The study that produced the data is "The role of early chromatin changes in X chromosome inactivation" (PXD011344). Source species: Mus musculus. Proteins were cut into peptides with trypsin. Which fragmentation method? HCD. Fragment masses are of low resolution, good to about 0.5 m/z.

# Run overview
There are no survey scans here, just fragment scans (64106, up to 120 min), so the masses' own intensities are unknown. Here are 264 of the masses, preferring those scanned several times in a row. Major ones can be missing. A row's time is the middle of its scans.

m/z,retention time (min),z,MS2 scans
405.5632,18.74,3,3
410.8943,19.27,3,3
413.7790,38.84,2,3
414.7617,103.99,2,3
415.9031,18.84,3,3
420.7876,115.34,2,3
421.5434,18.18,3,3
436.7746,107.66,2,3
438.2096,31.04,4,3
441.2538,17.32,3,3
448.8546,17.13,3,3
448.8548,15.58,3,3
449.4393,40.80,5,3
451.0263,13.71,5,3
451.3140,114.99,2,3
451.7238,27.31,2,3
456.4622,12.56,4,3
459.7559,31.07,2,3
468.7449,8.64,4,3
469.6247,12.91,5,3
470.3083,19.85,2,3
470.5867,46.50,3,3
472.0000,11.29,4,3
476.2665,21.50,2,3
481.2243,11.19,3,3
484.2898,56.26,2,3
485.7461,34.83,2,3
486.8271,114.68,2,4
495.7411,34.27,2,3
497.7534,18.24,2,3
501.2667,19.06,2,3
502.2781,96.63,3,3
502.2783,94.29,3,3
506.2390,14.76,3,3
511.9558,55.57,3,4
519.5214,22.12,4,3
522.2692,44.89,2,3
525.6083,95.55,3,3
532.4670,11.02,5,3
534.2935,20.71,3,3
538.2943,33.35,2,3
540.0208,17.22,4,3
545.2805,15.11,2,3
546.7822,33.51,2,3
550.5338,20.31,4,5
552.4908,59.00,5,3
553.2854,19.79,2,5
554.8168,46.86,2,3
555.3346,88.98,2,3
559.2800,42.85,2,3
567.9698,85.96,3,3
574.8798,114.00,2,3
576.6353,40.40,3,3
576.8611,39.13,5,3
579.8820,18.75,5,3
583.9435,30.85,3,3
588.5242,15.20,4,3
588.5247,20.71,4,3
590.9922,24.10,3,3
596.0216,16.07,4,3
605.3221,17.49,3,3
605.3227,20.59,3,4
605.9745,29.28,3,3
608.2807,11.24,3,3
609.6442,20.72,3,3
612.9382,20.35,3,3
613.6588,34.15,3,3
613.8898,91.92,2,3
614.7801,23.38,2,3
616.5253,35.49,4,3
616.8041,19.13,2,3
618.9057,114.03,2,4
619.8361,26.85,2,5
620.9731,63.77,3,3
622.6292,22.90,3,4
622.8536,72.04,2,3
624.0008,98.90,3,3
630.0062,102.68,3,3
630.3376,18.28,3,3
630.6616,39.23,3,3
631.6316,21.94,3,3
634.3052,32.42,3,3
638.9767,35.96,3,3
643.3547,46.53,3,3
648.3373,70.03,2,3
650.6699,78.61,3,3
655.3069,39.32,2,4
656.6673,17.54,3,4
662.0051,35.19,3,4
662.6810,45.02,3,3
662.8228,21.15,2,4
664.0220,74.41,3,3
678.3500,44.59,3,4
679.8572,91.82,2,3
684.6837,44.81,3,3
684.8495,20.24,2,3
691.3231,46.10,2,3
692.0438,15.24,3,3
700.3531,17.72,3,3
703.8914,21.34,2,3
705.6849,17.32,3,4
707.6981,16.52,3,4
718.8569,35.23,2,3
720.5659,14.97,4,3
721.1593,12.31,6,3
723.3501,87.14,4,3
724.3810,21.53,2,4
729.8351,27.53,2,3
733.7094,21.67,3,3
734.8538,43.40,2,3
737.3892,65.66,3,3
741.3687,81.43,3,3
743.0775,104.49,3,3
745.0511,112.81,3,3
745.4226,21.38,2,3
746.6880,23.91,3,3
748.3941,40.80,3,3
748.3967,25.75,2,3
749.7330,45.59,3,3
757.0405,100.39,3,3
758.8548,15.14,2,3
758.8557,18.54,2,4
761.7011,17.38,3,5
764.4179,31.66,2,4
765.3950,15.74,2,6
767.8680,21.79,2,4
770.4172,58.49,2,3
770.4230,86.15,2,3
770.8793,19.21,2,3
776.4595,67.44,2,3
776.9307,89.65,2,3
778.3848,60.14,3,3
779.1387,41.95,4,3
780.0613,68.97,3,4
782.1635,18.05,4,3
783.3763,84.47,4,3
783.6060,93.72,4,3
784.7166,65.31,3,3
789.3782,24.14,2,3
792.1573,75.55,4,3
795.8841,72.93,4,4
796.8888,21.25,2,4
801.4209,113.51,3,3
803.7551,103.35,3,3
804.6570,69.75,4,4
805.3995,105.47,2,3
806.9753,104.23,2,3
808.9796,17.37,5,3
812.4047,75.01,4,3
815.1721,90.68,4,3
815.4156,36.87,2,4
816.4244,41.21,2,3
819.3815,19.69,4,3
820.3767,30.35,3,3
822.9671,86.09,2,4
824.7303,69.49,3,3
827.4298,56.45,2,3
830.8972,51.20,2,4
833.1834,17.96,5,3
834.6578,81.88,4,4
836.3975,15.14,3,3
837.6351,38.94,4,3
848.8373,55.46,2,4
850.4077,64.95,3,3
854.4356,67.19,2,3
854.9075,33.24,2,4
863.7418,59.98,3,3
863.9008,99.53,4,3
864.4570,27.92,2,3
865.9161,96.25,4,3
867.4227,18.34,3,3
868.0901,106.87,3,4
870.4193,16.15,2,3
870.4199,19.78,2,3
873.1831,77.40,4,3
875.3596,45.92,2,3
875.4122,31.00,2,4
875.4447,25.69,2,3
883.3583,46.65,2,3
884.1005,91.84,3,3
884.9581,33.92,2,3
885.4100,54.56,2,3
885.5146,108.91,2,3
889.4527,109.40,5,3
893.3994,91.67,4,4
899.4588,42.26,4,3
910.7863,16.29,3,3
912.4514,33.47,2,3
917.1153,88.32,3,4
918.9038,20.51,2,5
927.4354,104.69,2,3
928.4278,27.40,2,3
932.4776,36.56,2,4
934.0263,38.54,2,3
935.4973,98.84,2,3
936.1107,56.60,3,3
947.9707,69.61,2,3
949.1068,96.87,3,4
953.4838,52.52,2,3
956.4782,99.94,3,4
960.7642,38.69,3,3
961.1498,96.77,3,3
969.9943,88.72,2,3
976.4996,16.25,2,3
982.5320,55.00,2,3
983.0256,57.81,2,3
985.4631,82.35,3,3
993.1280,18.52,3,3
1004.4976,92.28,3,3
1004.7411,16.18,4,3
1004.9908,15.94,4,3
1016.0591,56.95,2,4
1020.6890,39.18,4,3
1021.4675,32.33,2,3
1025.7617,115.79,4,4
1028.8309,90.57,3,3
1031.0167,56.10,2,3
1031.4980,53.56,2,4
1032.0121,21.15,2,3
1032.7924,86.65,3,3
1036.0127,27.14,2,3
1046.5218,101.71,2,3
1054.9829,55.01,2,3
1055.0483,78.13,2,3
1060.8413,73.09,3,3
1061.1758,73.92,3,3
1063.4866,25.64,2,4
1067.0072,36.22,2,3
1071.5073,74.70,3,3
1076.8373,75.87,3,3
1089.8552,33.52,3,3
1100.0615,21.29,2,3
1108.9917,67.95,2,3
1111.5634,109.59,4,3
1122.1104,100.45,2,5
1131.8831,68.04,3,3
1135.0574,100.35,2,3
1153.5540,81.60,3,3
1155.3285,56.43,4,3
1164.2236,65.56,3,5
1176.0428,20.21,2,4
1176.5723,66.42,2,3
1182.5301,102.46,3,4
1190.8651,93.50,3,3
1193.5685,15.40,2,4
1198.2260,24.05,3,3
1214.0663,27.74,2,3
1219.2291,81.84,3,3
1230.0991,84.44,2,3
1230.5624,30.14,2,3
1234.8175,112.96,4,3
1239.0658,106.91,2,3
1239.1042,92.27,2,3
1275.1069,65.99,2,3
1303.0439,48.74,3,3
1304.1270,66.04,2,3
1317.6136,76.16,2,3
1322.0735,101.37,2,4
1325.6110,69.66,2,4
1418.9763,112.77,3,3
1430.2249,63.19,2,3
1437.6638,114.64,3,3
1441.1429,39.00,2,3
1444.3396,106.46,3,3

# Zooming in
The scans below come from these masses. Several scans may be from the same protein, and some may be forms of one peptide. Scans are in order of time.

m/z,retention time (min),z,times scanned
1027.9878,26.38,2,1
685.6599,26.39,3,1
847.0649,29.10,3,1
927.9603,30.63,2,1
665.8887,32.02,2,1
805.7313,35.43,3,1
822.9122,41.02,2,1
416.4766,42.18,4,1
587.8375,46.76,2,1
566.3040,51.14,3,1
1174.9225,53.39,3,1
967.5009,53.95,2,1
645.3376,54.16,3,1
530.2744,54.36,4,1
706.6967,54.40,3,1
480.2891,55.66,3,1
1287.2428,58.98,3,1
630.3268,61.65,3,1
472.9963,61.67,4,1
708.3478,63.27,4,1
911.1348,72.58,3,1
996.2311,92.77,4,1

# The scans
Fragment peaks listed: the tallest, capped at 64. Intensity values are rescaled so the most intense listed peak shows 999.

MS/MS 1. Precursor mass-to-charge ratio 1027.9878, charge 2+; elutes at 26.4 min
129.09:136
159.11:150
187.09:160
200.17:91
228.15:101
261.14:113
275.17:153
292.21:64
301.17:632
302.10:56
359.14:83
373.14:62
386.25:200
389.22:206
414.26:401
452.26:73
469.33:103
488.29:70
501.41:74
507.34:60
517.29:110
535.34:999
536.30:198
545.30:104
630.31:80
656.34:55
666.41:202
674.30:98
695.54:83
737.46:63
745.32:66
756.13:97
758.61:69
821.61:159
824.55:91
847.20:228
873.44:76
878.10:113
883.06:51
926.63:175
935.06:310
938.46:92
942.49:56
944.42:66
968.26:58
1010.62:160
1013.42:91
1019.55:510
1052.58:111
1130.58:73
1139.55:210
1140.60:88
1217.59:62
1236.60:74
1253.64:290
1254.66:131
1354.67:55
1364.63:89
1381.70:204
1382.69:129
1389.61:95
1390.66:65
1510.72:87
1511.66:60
Matched peaks:
- y1-H2O, 129.09
- a2, 159.11
- b2, 187.09
- y2, 275.17
- b3, 301.17
- a4, 386.25
- b4, 414.26
- a5 or y4-H2O, 517.29
- y4, 535.34
- y4 isotope, 536.30
- b5, 545.30
- b6-H2O, 656.34
- y5, 666.41
- b6, 674.30
- y6, 737.46
- y13 2+, 756.13
- y14 2+, 821.61
- y7, 824.55
- y15 2+, 878.10
- y16 2+, 935.06
- y8, 938.46
- y9, 1052.58
- y10, 1139.55
- y10 isotope, 1140.60
- y11-NH3, 1236.60
- y11, 1253.64
- y11 isotope, 1254.66
- y12-NH3, 1364.63
- y12, 1381.70
- y12 isotope, 1382.69
- b13, 1389.61
- b13 isotope, 1390.66
- y13, 1510.72
- y13 isotope, 1511.66
Interpretation: SVNLMEQNSNNSAMPYKK 0.99
From: Supervillin (Svil, Q8K4L3)

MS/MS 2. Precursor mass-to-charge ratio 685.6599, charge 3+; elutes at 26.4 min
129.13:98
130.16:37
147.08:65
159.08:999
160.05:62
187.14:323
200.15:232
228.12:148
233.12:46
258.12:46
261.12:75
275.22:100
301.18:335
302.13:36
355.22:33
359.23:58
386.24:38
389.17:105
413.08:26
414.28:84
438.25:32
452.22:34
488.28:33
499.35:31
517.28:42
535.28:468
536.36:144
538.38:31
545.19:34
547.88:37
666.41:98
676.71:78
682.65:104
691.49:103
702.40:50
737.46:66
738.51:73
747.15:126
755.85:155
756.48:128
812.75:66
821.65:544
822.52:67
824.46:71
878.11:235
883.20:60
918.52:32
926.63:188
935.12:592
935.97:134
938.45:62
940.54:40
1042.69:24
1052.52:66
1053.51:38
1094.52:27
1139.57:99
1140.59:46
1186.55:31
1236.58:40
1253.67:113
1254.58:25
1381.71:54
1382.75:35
The same neutral mass as scan 1, at another charge and at about the same time. Recurring here: that scan's y9, y10, y11, y12, y13 2+, y14 2+, y15 2+ and y16 2+.
Matched peaks:
- y1-H2O, 129.13
- y1, 147.08
- a2, 159.08
- b2, 187.14
- y2-NH3, 258.12
- y2, 275.22
- b3, 301.18
- a4, 386.24
- b4, 414.28
- y3, 438.25
- y4, 535.28
- y4 isotope, 536.36
- b5, 545.19
- y5, 666.41
- y12 2+, 691.49
- y6, 737.46
- y13-H2O 2+, 747.15
- y13 2+, 755.85
- y14 2+, 821.65
- y7, 824.46
- y15 2+, 878.11
- y16 2+, 935.12
- y8, 938.45
- y9, 1052.52
- y9 isotope, 1053.51
- y10, 1139.57
- y10 isotope, 1140.59
- y11-NH3, 1236.58
- y11, 1253.67
- y11 isotope, 1254.58
- y12, 1381.71
- y12 isotope, 1382.75
Interpretation: SVNLMEQNSNNSAMPYKK 0.99
From: Supervillin (Svil, Q8K4L3)

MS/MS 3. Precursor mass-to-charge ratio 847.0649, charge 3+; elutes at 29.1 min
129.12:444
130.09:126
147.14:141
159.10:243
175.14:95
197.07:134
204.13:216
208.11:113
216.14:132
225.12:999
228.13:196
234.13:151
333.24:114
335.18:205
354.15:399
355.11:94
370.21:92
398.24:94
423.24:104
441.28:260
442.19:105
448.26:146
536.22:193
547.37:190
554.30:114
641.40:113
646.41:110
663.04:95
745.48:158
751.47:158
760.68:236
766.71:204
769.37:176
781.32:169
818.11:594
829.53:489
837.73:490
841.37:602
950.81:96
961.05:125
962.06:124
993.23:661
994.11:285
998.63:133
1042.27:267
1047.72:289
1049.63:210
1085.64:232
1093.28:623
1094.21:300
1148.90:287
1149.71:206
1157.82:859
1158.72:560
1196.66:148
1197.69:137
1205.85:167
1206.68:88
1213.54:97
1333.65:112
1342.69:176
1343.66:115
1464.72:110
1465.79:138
Matched peaks:
- y1-H2O, 129.12
- y1, 147.14
- a2, 197.07
- y2, 204.13
- b2, 225.12
- y3, 335.18
- b3, 354.15
- b3 isotope, 355.11
- b4-H2O, 423.24
- b4, 441.28
- b4 isotope, 442.19
- y11 3+, 448.26
- b5-H2O, 536.22
- b5, 554.30
- b6, 641.40
- b7, 769.37
- y21 3+, 818.11
- y17 2+, 993.23
- y18 2+, 1049.63
- y9, 1085.64
- y19 2+, 1093.28
- y20 2+, 1157.82
- b21 2+ or b11, 1196.66
- y10, 1213.54
- y11, 1342.69
- y11 isotope, 1343.66
Interpretation: SHESISQLSQVEQSKDYQEMGK picked at isotope +1 0.98
From: Solute carrier family 4 (anion exchanger), member 1, adaptor protein (Slc4a1ap, E9PX68)

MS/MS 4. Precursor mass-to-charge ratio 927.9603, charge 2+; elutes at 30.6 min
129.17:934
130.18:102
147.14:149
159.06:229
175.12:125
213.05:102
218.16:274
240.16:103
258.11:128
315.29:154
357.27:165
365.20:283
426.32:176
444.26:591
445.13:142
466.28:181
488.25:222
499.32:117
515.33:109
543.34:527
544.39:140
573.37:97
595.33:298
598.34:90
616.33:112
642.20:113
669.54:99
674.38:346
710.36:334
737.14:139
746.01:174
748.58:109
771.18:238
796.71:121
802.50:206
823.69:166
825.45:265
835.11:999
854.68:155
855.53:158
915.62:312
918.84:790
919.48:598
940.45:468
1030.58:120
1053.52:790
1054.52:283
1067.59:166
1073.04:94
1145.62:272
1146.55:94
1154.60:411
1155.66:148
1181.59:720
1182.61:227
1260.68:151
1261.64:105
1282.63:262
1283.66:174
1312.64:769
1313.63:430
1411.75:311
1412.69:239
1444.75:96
Matched peaks:
- y1-H2O, 129.17
- y1, 147.14
- a2, 159.06
- y2, 218.16
- b3, 315.29
- y3, 365.20
- b4-H2O, 426.32
- b4, 444.26
- b4 isotope, 445.13
- y4, 466.28
- a5, 515.33
- b5, 543.34
- b5 isotope, 544.39
- b10 2+, 573.37
- y5, 595.33
- b6, 674.38
- y6, 710.36
- b13 2+, 746.01
- y13 2+, 771.18
- b7, 802.50
- y7, 825.45
- y14 2+, 835.11
- b8, 915.62
- precursor-H2O 2+, 918.84
- y8, 940.45
- b9, 1030.58
- y9, 1053.52
- y9 isotope, 1054.52
- b10, 1145.62
- b10 isotope, 1146.55
- y10, 1181.59
- y10 isotope, 1182.61
- b11, 1260.68
- b11 isotope, 1261.64
- y11, 1312.64
- y11 isotope, 1313.63
- y12, 1411.75
- y12 isotope, 1412.69
Interpretation: SVKEVMKLDDDETFAK 0.99
From: Supervillin (Svil, Q8K4L3)

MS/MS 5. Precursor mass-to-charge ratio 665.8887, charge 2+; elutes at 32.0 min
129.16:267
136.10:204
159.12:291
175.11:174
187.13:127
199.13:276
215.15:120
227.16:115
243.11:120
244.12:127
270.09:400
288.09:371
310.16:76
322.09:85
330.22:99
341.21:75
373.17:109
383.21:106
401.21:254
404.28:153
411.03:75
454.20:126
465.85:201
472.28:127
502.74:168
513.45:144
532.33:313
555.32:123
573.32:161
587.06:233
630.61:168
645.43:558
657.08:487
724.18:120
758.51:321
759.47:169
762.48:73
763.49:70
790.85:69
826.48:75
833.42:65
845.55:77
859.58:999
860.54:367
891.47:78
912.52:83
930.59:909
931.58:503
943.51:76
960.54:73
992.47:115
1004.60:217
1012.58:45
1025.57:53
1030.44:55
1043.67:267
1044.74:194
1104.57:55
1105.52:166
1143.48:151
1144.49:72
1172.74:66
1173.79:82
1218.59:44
Matched peaks:
- b2, 159.12
- y1, 175.11
- b3-H2O, 270.09
- b3, 288.09
- a4, 373.17
- b4-H2O, 383.21
- b4, 401.21
- y3, 404.28
- b5-H2O, 454.20
- y8 2+, 465.85
- b5, 472.28
- y9-H2O 2+, 513.45
- y4, 532.33
- b6-H2O, 555.32
- b6, 573.32
- y10 2+, 587.06
- y11 2+, 630.61
- y5, 645.43
- precursor-H2O 2+, 657.08
- y6, 758.51
- y6 isotope, 759.47
- y7, 859.58
- y7 isotope, 860.54
- y8-H2O, 912.52
- y8, 930.59
- y8 isotope, 931.58
- y9-H2O, 1025.57
- y9, 1043.67
- y9 isotope, 1044.74
- y10, 1172.74
Interpretation: ASELATLIQTKR 0.99
From: Supervillin (Svil, Q8K4L3)

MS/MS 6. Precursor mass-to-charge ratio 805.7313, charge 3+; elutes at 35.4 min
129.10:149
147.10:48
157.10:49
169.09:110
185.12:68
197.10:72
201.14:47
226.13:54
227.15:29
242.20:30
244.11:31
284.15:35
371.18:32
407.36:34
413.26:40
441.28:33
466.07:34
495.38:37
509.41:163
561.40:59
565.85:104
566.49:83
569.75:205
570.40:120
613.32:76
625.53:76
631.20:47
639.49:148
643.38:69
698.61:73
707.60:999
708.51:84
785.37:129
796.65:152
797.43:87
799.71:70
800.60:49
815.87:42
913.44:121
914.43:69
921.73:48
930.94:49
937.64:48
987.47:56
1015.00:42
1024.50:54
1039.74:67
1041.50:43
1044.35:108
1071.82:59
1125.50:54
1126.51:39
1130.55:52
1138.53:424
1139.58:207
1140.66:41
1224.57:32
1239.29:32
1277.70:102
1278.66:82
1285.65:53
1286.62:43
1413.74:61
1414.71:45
Matched peaks:
- b2, 185.12
- b3, 284.15
- b4, 413.26
- b10 2+, 509.41
- b11 2+, 565.85
- y9 2+, 569.75
- y4, 613.32
- b12 2+, 639.49
- y10 2+, 643.38
- y6, 785.37
- b15 2+, 815.87
- y7, 913.44
- y7 isotope, 914.43
- y8-NH3, 1024.50
- b19 2+, 1039.74
- y8, 1041.50
- b11, 1130.55
- y9, 1138.53
- y9 isotope, 1139.58
- b12, 1277.70
- b12 isotope, 1278.66
- y10, 1285.65
- y10 isotope, 1286.62
Interpretation: SPVEKPHNGALFPQQGDFQYR 0.99
From: Solute carrier family 35 member E1 (Slc35e1, Q8CD26)

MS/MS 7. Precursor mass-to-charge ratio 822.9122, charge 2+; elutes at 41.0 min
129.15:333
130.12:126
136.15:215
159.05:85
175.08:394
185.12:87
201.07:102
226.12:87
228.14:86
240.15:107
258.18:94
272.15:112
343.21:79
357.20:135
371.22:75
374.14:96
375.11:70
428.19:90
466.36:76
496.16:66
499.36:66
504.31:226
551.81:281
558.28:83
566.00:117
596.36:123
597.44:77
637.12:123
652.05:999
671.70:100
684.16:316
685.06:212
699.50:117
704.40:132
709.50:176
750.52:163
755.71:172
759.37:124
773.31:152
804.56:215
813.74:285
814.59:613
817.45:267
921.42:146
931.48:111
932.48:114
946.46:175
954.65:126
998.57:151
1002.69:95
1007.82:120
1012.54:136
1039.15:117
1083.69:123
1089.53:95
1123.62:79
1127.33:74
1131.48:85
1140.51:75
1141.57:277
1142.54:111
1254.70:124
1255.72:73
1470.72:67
Matched peaks:
- y1, 175.08
- b2, 228.14
- b3, 343.21
- y3-NH3, 374.14
- y4, 504.31
- y9 2+, 551.81
- y11 2+, 652.05
- b6, 699.50
- y6, 704.40
- y12 2+, 709.50
- precursor-H2O 2+, 813.74
- y7, 817.45
- y8, 946.46
- b9, 1012.54
- b10-H2O, 1123.62
- b10, 1141.57
- b10 isotope, 1142.54
- b11, 1254.70
- b11 isotope, 1255.72
- b13, 1470.72
Interpretation: LNDAERELAEISER 0.99
From: Solute carrier family 4 (anion exchanger), member 1, adaptor protein (Slc4a1ap, E9PX68)

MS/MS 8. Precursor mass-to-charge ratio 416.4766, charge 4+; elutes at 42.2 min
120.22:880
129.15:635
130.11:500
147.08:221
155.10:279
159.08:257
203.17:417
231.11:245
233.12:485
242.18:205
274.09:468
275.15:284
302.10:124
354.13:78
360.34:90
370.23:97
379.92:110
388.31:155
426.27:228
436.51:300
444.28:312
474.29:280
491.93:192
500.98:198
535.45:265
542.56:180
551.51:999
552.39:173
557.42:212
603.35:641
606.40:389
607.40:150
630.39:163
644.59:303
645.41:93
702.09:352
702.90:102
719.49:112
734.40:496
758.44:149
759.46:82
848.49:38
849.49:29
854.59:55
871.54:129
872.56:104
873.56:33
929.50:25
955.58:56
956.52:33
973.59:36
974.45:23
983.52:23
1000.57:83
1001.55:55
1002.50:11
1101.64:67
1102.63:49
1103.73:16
Matched peaks:
- immonium F, 120.22
- y1-H2O, 129.15
- y1, 147.08
- immonium W, 159.08
- a2, 233.12
- y6 2+, 379.92
- y7 2+, 436.51
- b7-H2O 2+, 444.28
- y4, 474.29
- y8-H2O 2+, 491.93
- y8 2+, 500.98
- y9-H2O 2+, 542.56
- y9 2+, 551.51
- y5, 630.39
- y10 2+, 644.59
- y11 2+, 702.09
- y6 or y12 2+, 758.44
- y7-NH3, 854.59
- y7, 871.54
- y8-NH3, 983.52
- y8, 1000.57
- y8 isotope, 1001.55
- y9, 1101.64
- y9 isotope, 1102.63
Interpretation: FLDWTELKRPTEK 0.99
From: Supervillin (Svil, Q8K4L3)

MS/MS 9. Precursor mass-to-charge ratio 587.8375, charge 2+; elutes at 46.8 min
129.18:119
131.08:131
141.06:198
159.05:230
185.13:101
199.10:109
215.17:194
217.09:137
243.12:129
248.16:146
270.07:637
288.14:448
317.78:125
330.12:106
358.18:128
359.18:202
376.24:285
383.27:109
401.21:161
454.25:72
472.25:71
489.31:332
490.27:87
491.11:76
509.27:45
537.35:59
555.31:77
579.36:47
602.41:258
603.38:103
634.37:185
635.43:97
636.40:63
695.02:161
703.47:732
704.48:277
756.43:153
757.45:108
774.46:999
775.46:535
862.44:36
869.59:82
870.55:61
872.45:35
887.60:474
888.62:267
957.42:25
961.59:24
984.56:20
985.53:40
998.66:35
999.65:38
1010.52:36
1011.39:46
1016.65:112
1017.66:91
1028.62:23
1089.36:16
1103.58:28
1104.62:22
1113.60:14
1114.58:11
Compared with scan 5, the neutral mass is about 156.10 Da lighter. Recurring here: scan 5's b2, b3 and b4. Shifted by that mass: scan 5's y3 to 248.16 (y2 here), y4 to 376.24 (y3 here), y5 to 489.31 (y4 here), y6 to 602.41 (y5 here), y7 to 703.47 (y6 here).
Matched peaks:
- y1-H2O, 129.18
- a2, 131.08
- b2-H2O, 141.06
- b2, 159.05
- y2, 248.16
- b3-H2O, 270.07
- b3, 288.14
- y3-H2O, 358.18
- y3-NH3, 359.18
- y3, 376.24
- b4-H2O, 383.27
- b4, 401.21
- b5-H2O, 454.25
- y4, 489.31
- y4 isotope, 490.27
- b6-H2O, 555.31
- y5, 602.41
- y5 isotope, 603.38
- y6, 703.47
- y6 isotope, 704.48
- y7-H2O, 756.43
- y7, 774.46
- y7 isotope, 775.46
- y8-H2O, 869.59
- y8, 887.60
- y8 isotope, 888.62
- y9-H2O, 998.66
- y9-NH3, 999.65
- b10-H2O, 1010.52
- y9, 1016.65
- y9 isotope, 1017.66
- b10, 1028.62
- y10, 1103.58
- y10 isotope, 1104.62
Interpretation: ASELATLIQTK 0.99
From: Supervillin (Svil, Q8K4L3)

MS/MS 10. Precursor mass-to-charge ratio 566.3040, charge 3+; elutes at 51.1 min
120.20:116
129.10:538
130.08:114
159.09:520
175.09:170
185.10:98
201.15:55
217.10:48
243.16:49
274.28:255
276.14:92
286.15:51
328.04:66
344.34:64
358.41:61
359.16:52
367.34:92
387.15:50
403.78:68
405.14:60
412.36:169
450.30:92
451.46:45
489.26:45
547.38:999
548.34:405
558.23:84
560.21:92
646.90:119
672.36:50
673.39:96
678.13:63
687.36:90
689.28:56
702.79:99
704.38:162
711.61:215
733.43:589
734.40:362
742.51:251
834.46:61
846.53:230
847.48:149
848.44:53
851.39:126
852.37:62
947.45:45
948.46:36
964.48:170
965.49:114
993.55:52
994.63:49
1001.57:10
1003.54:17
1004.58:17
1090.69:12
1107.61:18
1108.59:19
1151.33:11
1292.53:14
Matched peaks: no assignments
Interpretation: not identified

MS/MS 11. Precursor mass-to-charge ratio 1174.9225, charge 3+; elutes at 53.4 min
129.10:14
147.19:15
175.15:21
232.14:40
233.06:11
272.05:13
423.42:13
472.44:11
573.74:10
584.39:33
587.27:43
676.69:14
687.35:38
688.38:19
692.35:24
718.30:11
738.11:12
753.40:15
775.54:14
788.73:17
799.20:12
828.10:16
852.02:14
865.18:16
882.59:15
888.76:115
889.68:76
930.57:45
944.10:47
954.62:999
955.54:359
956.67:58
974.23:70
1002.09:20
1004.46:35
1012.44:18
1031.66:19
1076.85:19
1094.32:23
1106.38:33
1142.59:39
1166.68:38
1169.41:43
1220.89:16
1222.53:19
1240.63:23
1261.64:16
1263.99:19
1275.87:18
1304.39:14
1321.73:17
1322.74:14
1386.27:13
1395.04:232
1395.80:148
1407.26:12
Matched peaks: no assignments
Interpretation: unidentified

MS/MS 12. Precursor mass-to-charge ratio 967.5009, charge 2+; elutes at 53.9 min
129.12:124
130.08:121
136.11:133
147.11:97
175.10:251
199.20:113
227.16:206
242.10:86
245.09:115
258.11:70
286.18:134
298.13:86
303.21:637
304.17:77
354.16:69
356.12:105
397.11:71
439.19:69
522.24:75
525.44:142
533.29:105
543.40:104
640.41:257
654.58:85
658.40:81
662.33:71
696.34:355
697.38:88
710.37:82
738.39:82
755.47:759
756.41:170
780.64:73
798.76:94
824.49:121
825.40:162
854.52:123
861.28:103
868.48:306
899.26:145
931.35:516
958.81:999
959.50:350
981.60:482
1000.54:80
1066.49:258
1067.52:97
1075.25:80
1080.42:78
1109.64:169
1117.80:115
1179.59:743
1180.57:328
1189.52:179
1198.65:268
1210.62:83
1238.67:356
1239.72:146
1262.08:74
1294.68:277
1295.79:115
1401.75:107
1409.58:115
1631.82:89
Matched peaks:
- immonium Y, 136.11
- y1, 175.10
- a2, 199.20
- b2, 227.16
- y2-NH3, 286.18
- b3, 298.13
- y2, 303.21
- b5, 525.44
- y4, 533.29
- b6, 640.41
- y5, 696.34
- y5 isotope, 697.38
- b7-NH3, 738.39
- b7, 755.47
- b7 isotope, 756.41
- y6, 825.40
- y14 2+, 854.52
- b8, 868.48
- precursor-H2O 2+, 958.81
- b9, 981.60
- y8, 1066.49
- y8 isotope, 1067.52
- b10, 1109.64
- y9, 1179.59
- y9 isotope, 1180.57
- b11, 1238.67
- b11 isotope, 1239.72
- y10, 1294.68
- y10 isotope, 1295.79
- b12, 1401.75
- y11, 1409.58
- b14, 1631.82
Interpretation: LLAARDDLLQEYTEQR 0.99
From: Supervillin (Svil, Q8K4L3)

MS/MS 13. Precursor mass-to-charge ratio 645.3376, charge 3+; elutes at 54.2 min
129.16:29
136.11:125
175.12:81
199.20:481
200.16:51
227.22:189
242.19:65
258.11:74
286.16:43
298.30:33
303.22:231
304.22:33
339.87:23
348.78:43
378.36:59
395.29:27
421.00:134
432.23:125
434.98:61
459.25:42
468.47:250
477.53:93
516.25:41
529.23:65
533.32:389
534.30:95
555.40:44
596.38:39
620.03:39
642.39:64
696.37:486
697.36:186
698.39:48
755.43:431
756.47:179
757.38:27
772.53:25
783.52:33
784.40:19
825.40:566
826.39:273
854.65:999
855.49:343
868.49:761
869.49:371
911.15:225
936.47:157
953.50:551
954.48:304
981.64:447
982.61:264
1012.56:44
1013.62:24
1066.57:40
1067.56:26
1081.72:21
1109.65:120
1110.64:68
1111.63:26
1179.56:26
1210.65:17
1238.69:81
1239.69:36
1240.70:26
Same neutral mass as scan 12, at another charge and at about the same time. Shared peaks include scan 12's y1, y2, y4, y5, y6, y8, y9 and y14 2+.
Matched peaks:
- immonium Y, 136.11
- y1, 175.12
- a2, 199.20
- b2, 227.22
- y2-NH3, 286.16
- b3, 298.30
- y2, 303.22
- y5 2+, 348.78
- b7 2+, 378.36
- y3, 432.23
- b8 2+, 434.98
- y7 2+, 477.53
- y4-NH3, 516.25
- y4, 533.32
- y4 isotope, 534.30
- b10 2+, 555.40
- b11 2+, 620.03
- y5, 696.37
- y5 isotope, 697.36
- b7, 755.43
- b7 isotope, 756.47
- y12 2+, 783.52
- y6, 825.40
- y6 isotope, 826.39
- y14 2+, 854.65
- b8, 868.49
- b8 isotope, 869.49
- y15 2+, 911.15
- y7-NH3, 936.47
- y7, 953.50
- y7 isotope, 954.48
- b9, 981.64
- b9 isotope, 982.61
- y8, 1066.57
- y8 isotope, 1067.56
- b10, 1109.65
- b10 isotope, 1110.64
- y9, 1179.56
- b11, 1238.69
- b11 isotope, 1239.69
Interpretation: LLAARDDLLQEYTEQR 0.99
From: Supervillin (Svil, Q8K4L3)

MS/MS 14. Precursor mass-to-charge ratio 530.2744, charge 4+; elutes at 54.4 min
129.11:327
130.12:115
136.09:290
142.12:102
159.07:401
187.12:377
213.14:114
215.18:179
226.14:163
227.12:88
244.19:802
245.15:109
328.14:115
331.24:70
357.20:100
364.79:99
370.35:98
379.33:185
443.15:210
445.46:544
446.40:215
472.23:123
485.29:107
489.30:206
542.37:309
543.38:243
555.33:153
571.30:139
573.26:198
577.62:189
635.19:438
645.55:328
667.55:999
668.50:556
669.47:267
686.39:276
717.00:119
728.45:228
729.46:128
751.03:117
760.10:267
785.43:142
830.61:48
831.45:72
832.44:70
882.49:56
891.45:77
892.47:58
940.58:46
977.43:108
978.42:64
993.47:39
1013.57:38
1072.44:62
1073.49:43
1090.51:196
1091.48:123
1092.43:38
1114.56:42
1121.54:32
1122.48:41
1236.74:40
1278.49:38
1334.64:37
Matched peaks:
- y1-H2O, 129.11
- immonium Y, 136.09
- immonium W, 159.07
- a2, 187.12
- b2, 215.18
- y2-H2O, 226.14
- y2, 244.19
- y3, 357.20
- y6 2+, 364.79
- y11 3+, 445.46
- y4, 485.29
- y5, 542.37
- b5-H2O, 555.33
- b5, 573.26
- y11 2+, 667.55
- b6, 686.39
- y12 2+, 717.00
- y6, 728.45
- y6 isotope, 729.46
- b7, 785.43
- b8, 882.49
- y7, 891.45
- b17-H2O 2+, 977.43
- y9, 1121.54
- y10, 1236.74
Interpretation: LTDDKLVPDDDYWGKIPK 0.99
From: Supervillin (Svil, Q8K4L3)

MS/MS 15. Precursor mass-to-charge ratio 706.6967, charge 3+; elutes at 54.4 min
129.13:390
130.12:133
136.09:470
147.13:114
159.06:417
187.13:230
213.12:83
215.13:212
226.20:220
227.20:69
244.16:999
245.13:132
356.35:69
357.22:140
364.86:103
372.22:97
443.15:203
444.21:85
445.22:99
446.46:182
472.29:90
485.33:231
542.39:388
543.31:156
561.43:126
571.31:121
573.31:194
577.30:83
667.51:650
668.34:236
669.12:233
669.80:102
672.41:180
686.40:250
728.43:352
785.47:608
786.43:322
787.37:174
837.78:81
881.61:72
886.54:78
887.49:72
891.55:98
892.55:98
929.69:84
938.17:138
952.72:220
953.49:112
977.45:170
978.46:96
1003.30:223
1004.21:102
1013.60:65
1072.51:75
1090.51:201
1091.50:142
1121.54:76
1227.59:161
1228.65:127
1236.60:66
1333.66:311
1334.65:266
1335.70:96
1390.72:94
The same neutral mass as scan 14, in a different charge state and at about the same time. The peaks in common include scan 14's y4, y5, y6, y6 2+, y7, y9, y10 and y11 2+.
Matched peaks:
- y1-H2O, 129.13
- immonium Y, 136.09
- y1, 147.13
- immonium W, 159.06
- a2, 187.13
- b2, 215.13
- y2-H2O, 226.20
- y2, 244.16
- y3, 357.22
- y6 2+, 364.86
- b4, 445.22
- y7 2+, 446.46
- y4, 485.33
- y5, 542.39
- y5 isotope, 543.31
- y9 2+, 561.43
- b5, 573.31
- y11 2+, 667.51
- b6, 686.40
- y6, 728.43
- b7, 785.47
- b7 isotope, 786.43
- y14 2+, 837.78
- b15 2+, 881.61
- y7, 891.55
- b16 2+, 938.17
- y16 2+, 952.72
- y17 2+, 1003.30
- y9, 1121.54
- b11, 1227.59
- b11 isotope, 1228.65
- y10, 1236.60
- y11, 1333.66
- y11 isotope, 1334.65
- b12, 1390.72
Interpretation: LTDDKLVPDDDYWGKIPK 0.99
From: Supervillin (Svil, Q8K4L3)

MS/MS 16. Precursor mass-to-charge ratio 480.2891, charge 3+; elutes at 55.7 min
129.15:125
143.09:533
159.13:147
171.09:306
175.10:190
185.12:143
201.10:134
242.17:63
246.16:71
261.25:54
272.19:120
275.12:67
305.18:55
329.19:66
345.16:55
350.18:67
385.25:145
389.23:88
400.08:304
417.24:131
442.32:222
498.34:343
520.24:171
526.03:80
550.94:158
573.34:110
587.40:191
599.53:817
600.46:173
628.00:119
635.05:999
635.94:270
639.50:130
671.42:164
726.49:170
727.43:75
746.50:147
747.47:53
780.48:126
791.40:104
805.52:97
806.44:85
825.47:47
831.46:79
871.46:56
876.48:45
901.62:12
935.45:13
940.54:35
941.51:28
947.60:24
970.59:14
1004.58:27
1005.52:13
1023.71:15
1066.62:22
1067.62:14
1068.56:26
Matched peaks:
- a2, 143.09
- b2, 171.09
- y1, 175.10
- b3, 242.17
- y10 3+, 400.08
- y3-H2O, 417.24
- y10 2+, 599.53
- y11 2+, 635.05
- y7, 831.46
- b10, 1004.58
- b10 isotope, 1005.52
Interpretation: AVAPLRPGELLFR 0.99
From: Histone-lysine N-methyltransferase SMYD3 (Smyd3, Q9CWR2)

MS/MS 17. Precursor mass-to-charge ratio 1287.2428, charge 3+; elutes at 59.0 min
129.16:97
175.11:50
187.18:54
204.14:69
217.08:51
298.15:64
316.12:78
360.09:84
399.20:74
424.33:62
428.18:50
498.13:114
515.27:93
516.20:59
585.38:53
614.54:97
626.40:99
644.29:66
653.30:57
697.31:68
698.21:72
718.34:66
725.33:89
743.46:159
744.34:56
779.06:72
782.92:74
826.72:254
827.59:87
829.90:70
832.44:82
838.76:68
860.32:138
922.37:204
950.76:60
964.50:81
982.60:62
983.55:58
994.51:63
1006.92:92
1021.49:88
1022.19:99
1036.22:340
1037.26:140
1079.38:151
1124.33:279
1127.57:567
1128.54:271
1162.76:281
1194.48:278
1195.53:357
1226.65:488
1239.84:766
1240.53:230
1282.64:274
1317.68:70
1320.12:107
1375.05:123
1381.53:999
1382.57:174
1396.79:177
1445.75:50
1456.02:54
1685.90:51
Matched peaks: no assignments
Interpretation: unassigned

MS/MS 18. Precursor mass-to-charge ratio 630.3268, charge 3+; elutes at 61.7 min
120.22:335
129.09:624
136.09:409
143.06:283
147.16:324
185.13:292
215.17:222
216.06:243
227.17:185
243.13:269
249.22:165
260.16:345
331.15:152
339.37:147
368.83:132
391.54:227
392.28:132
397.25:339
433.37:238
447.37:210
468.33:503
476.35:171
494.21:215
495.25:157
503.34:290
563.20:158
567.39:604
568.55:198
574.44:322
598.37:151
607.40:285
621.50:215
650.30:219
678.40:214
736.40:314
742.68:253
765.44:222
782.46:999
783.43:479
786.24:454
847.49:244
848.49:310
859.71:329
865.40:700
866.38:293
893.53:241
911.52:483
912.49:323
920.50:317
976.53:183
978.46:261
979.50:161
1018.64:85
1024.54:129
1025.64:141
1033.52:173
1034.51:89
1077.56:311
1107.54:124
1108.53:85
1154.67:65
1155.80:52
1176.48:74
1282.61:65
Matched peaks:
- y1-H2O, 129.09
- immonium Y, 136.09
- y1, 147.16
- b2-H2O, 185.13
- y2-NH3, 243.13
- y2, 260.16
- b3, 331.15
- b6 2+, 368.83
- y3, 397.25
- b7 2+, 433.37
- y8-H2O 2+, 447.37
- y4, 468.33
- b4, 494.21
- y14 3+, 563.20
- y5, 567.39
- y5 isotope, 568.55
- b5, 607.40
- y6-NH3, 678.40
- b6, 736.40
- y7-NH3, 765.44
- y7, 782.46
- y7 isotope, 783.43
- b7-H2O, 847.49
- b7, 865.40
- b7 isotope, 866.38
- y8, 911.52
- y8 isotope, 912.49
- b8, 978.46
- b8 isotope, 979.50
- y9, 1024.54
- b9, 1107.54
- b9 isotope, 1108.53
- b10-H2O, 1176.48
- y11, 1282.61
Interpretation: SDKYIEELESQVAHLK 0.99
From: ORC ubiquitin ligase 1 (Obi1, Q8K2Y0)

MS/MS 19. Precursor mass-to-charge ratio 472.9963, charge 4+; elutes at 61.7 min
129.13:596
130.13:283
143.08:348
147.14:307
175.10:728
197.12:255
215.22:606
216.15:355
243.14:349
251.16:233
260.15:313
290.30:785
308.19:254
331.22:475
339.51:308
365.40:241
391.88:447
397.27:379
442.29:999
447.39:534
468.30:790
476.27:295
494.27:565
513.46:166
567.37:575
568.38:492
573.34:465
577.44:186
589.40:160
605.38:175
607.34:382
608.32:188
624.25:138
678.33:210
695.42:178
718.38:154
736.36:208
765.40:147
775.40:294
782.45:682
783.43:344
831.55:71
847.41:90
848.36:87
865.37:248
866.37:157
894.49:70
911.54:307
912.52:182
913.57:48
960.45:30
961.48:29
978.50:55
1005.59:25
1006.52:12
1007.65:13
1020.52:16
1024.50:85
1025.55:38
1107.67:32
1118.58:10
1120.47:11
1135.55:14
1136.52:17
Same neutral mass as scan 18, at another charge and at about the same time. Recurring here: that scan's y1, y2, y3, y4, y5, y7, y8 and y9.
Matched peaks:
- y1-H2O, 129.13
- y1, 147.14
- a2, 175.10
- y2, 260.15
- b3, 331.22
- y7 2+, 391.88
- y3, 397.27
- y4, 468.30
- b4-H2O, 476.27
- b4, 494.27
- y5, 567.37
- y10 2+, 577.44
- b5, 607.34
- b5 isotope, 608.32
- y6-NH3, 678.33
- y6, 695.42
- b6-H2O, 718.38
- b6, 736.36
- y7-NH3, 765.40
- y7, 782.45
- y7 isotope, 783.43
- b7-H2O, 847.41
- b7, 865.37
- b7 isotope, 866.37
- y8-NH3, 894.49
- y8, 911.54
- y8 isotope, 912.52
- b8-H2O, 960.45
- b8, 978.50
- y9, 1024.50
- y9 isotope, 1025.55
- b9, 1107.67
Interpretation: SDKYIEELESQVAHLK 0.99
From: ORC ubiquitin ligase 1 (Obi1, Q8K2Y0)

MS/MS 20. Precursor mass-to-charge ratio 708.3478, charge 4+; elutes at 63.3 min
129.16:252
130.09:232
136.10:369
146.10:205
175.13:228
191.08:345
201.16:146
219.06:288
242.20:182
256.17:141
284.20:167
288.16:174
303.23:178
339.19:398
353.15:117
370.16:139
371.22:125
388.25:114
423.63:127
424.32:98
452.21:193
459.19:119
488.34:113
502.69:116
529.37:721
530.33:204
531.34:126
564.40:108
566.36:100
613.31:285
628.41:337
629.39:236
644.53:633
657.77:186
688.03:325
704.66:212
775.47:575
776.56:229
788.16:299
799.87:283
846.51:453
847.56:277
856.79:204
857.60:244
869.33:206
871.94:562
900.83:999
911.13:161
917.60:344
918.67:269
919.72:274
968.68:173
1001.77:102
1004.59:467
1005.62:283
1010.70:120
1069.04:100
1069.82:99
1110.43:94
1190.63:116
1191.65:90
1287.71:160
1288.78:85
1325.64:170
Matched peaks:
- y1, 175.13
- a2, 191.08
- b2-H2O, 201.16
- b2, 219.06
- b3-H2O, 288.16
- y2, 303.23
- y6 2+, 388.25
- y12 3+ or y8 2+, 459.19
- y4, 529.37
- y4 isotope, 530.33
- y5, 628.41
- y11 2+, 644.53
- y12 2+, 688.03
- y6, 775.47
- y6 isotope, 776.56
- y7, 846.51
- y7 isotope, 847.56
- y16 2+ or y24 3+, 900.83
- y8, 917.60
- y9, 1004.59
- y9 isotope, 1005.62
- y19 2+, 1069.04
- y10, 1190.63
- y10 isotope, 1191.65
- y11, 1287.71
- y11 isotope, 1288.78
Interpretation: MSSEMQSLHSPLQSPWSAAFVPEKR 0.99
From: a variant or close relative of ORC ubiquitin ligase 1 (Obi1, Q8K2Y0)

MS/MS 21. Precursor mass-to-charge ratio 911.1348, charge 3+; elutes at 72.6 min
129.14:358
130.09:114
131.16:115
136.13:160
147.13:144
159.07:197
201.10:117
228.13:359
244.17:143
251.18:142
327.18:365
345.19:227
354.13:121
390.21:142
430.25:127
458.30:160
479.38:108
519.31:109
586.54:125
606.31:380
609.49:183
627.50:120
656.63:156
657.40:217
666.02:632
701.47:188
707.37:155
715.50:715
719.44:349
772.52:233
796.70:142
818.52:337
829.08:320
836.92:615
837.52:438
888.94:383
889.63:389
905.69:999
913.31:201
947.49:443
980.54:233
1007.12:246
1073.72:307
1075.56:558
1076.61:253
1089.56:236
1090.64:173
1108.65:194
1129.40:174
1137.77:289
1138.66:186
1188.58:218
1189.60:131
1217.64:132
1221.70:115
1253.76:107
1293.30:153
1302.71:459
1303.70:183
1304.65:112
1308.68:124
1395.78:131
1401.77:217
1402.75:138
Matched peaks:
- y1-H2O, 129.14
- a2, 131.16
- y1, 147.13
- b2, 159.07
- b4-H2O, 327.18
- b4, 345.19
- y3, 390.21
- a5, 430.25
- b5, 458.30
- y4, 519.31
- y5, 606.31
- b11 2+, 609.49
- b12 2+, 666.02
- y12 2+ or y6-H2O, 701.47
- b13 2+ or b7, 715.50
- y6, 719.44
- b14 2+, 772.52
- y20 3+, 796.70
- y7, 818.52
- b15 2+, 829.08
- y8, 947.49
- b18 2+, 1007.12
- y18 2+, 1073.72
- y9, 1075.56
- y9 isotope, 1076.61
- b10, 1089.56
- b10 isotope, 1090.64
- y19 2+, 1137.77
- y10, 1188.58
- y10 isotope, 1189.60
- b11, 1217.64
- b23 2+, 1293.30
- y11, 1302.71
- y11 isotope, 1303.70
- y12, 1401.77
- y12 isotope, 1402.75
Interpretation: SAGELKEMQDKIVNLQEVLSENEK 0.99
From: Structural maintenance of chromosomes protein 2 (Smc2, Q8CG48)

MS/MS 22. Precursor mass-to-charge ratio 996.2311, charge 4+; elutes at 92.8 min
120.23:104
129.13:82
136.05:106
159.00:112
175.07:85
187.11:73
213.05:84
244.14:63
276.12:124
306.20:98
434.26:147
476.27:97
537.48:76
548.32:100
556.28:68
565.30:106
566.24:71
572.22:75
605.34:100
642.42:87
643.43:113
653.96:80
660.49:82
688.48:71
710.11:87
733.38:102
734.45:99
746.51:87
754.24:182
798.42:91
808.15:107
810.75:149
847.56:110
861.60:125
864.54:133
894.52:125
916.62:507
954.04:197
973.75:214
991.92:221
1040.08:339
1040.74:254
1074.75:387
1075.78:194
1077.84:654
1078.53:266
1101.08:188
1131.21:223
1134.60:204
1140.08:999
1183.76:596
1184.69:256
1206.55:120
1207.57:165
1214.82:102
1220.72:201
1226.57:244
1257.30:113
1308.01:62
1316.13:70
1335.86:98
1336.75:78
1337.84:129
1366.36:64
Matched peaks:
- immonium F, 120.23
- y1, 175.07
- b3, 306.20
- b4, 434.26
- y4, 476.27
- a5, 537.48
- b5-NH3, 548.32
- b5, 565.30
- y5, 605.34
- y6 or b6-H2O, 733.38
- y13 2+, 754.24
- y14 2+, 810.75
- b7-NH3, 847.56
- b7, 864.54
- y16 2+, 916.62
- y25 3+, 954.04
- y17 2+, 973.75
- precursor-H2O 4+, 991.92
- y27 3+, 1040.08
- y9, 1074.75
- y28 3+, 1077.84
- y20 2+, 1131.21
Interpretation: TGFQMWLEENRSQILSDNPDISDETDIIKEGMIR picked at isotope +1 0.85; or TGFQMWLEEN(deam)RSQILSDNPDISDETDIIKEGMIR 0.10
The 1 Da shift has two readings: isotope or deamidation.
From: WD repeat and HMG-box DNA-binding protein 1 (Wdhd1, P59328)

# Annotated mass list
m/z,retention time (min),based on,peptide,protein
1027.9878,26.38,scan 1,SVNLMEQNSNNSAMPYKK,Svil
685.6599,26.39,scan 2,SVNLMEQNSNNSAMPYKK,Svil
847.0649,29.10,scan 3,SHESISQLSQVEQSKDYQEMGK picked at isotope +1,Slc4a1ap
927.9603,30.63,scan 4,SVKEVMKLDDDETFAK,Svil
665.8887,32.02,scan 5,ASELATLIQTKR,Svil
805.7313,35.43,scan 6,SPVEKPHNGALFPQQGDFQYR,Slc35e1
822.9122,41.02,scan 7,LNDAERELAEISER,Slc4a1ap
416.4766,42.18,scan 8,FLDWTELKRPTEK,Svil
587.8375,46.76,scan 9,ASELATLIQTK,Svil
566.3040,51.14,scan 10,unknown,-
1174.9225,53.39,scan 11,unknown,-
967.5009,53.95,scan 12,LLAARDDLLQEYTEQR,Svil
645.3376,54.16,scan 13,LLAARDDLLQEYTEQR,Svil
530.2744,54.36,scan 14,LTDDKLVPDDDYWGKIPK,Svil
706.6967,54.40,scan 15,LTDDKLVPDDDYWGKIPK,Svil
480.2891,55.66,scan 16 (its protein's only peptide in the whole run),AVAPLRPGELLFR,Smyd3 (rests on one peptide)
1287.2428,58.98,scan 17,unknown,-
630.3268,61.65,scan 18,SDKYIEELESQVAHLK,Obi1
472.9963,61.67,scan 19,SDKYIEELESQVAHLK,Obi1
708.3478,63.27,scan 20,MSSEMQSLHSPLQSPWSAAFVPEKR,a variant or close relative of Obi1
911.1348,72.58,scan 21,SAGELKEMQDKIVNLQEVLSENEK,Smc2
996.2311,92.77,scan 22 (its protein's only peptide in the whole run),TGFQMWLEENRSQILSDNPDISDETDIIKEGMIR picked at isotope +1,Wdhd1 (rests on one peptide)

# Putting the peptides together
- Scans 1, 2, 4, 5, 8, 9, 12, 13, 14 and 15: 7 peptides of Supervillin (Svil, Q8K4L3). These scans cover residues 1251-1266, 1323-1338, 1381-1398, 1452-1463, 1524-1541 and 1635-1647 of its 2170 residues.
- Scans 3 and 7: 2 peptides of Solute carrier family 4 (anion exchanger), member 1, adaptor protein (Slc4a1ap, E9PX68). These scans cover residues 452-465 and 651-672 of its 744 residues.
- Scans 18, 19 and 20: 2 peptides of ORC ubiquitin ligase 1 (Obi1, Q8K2Y0) or of its close relatives.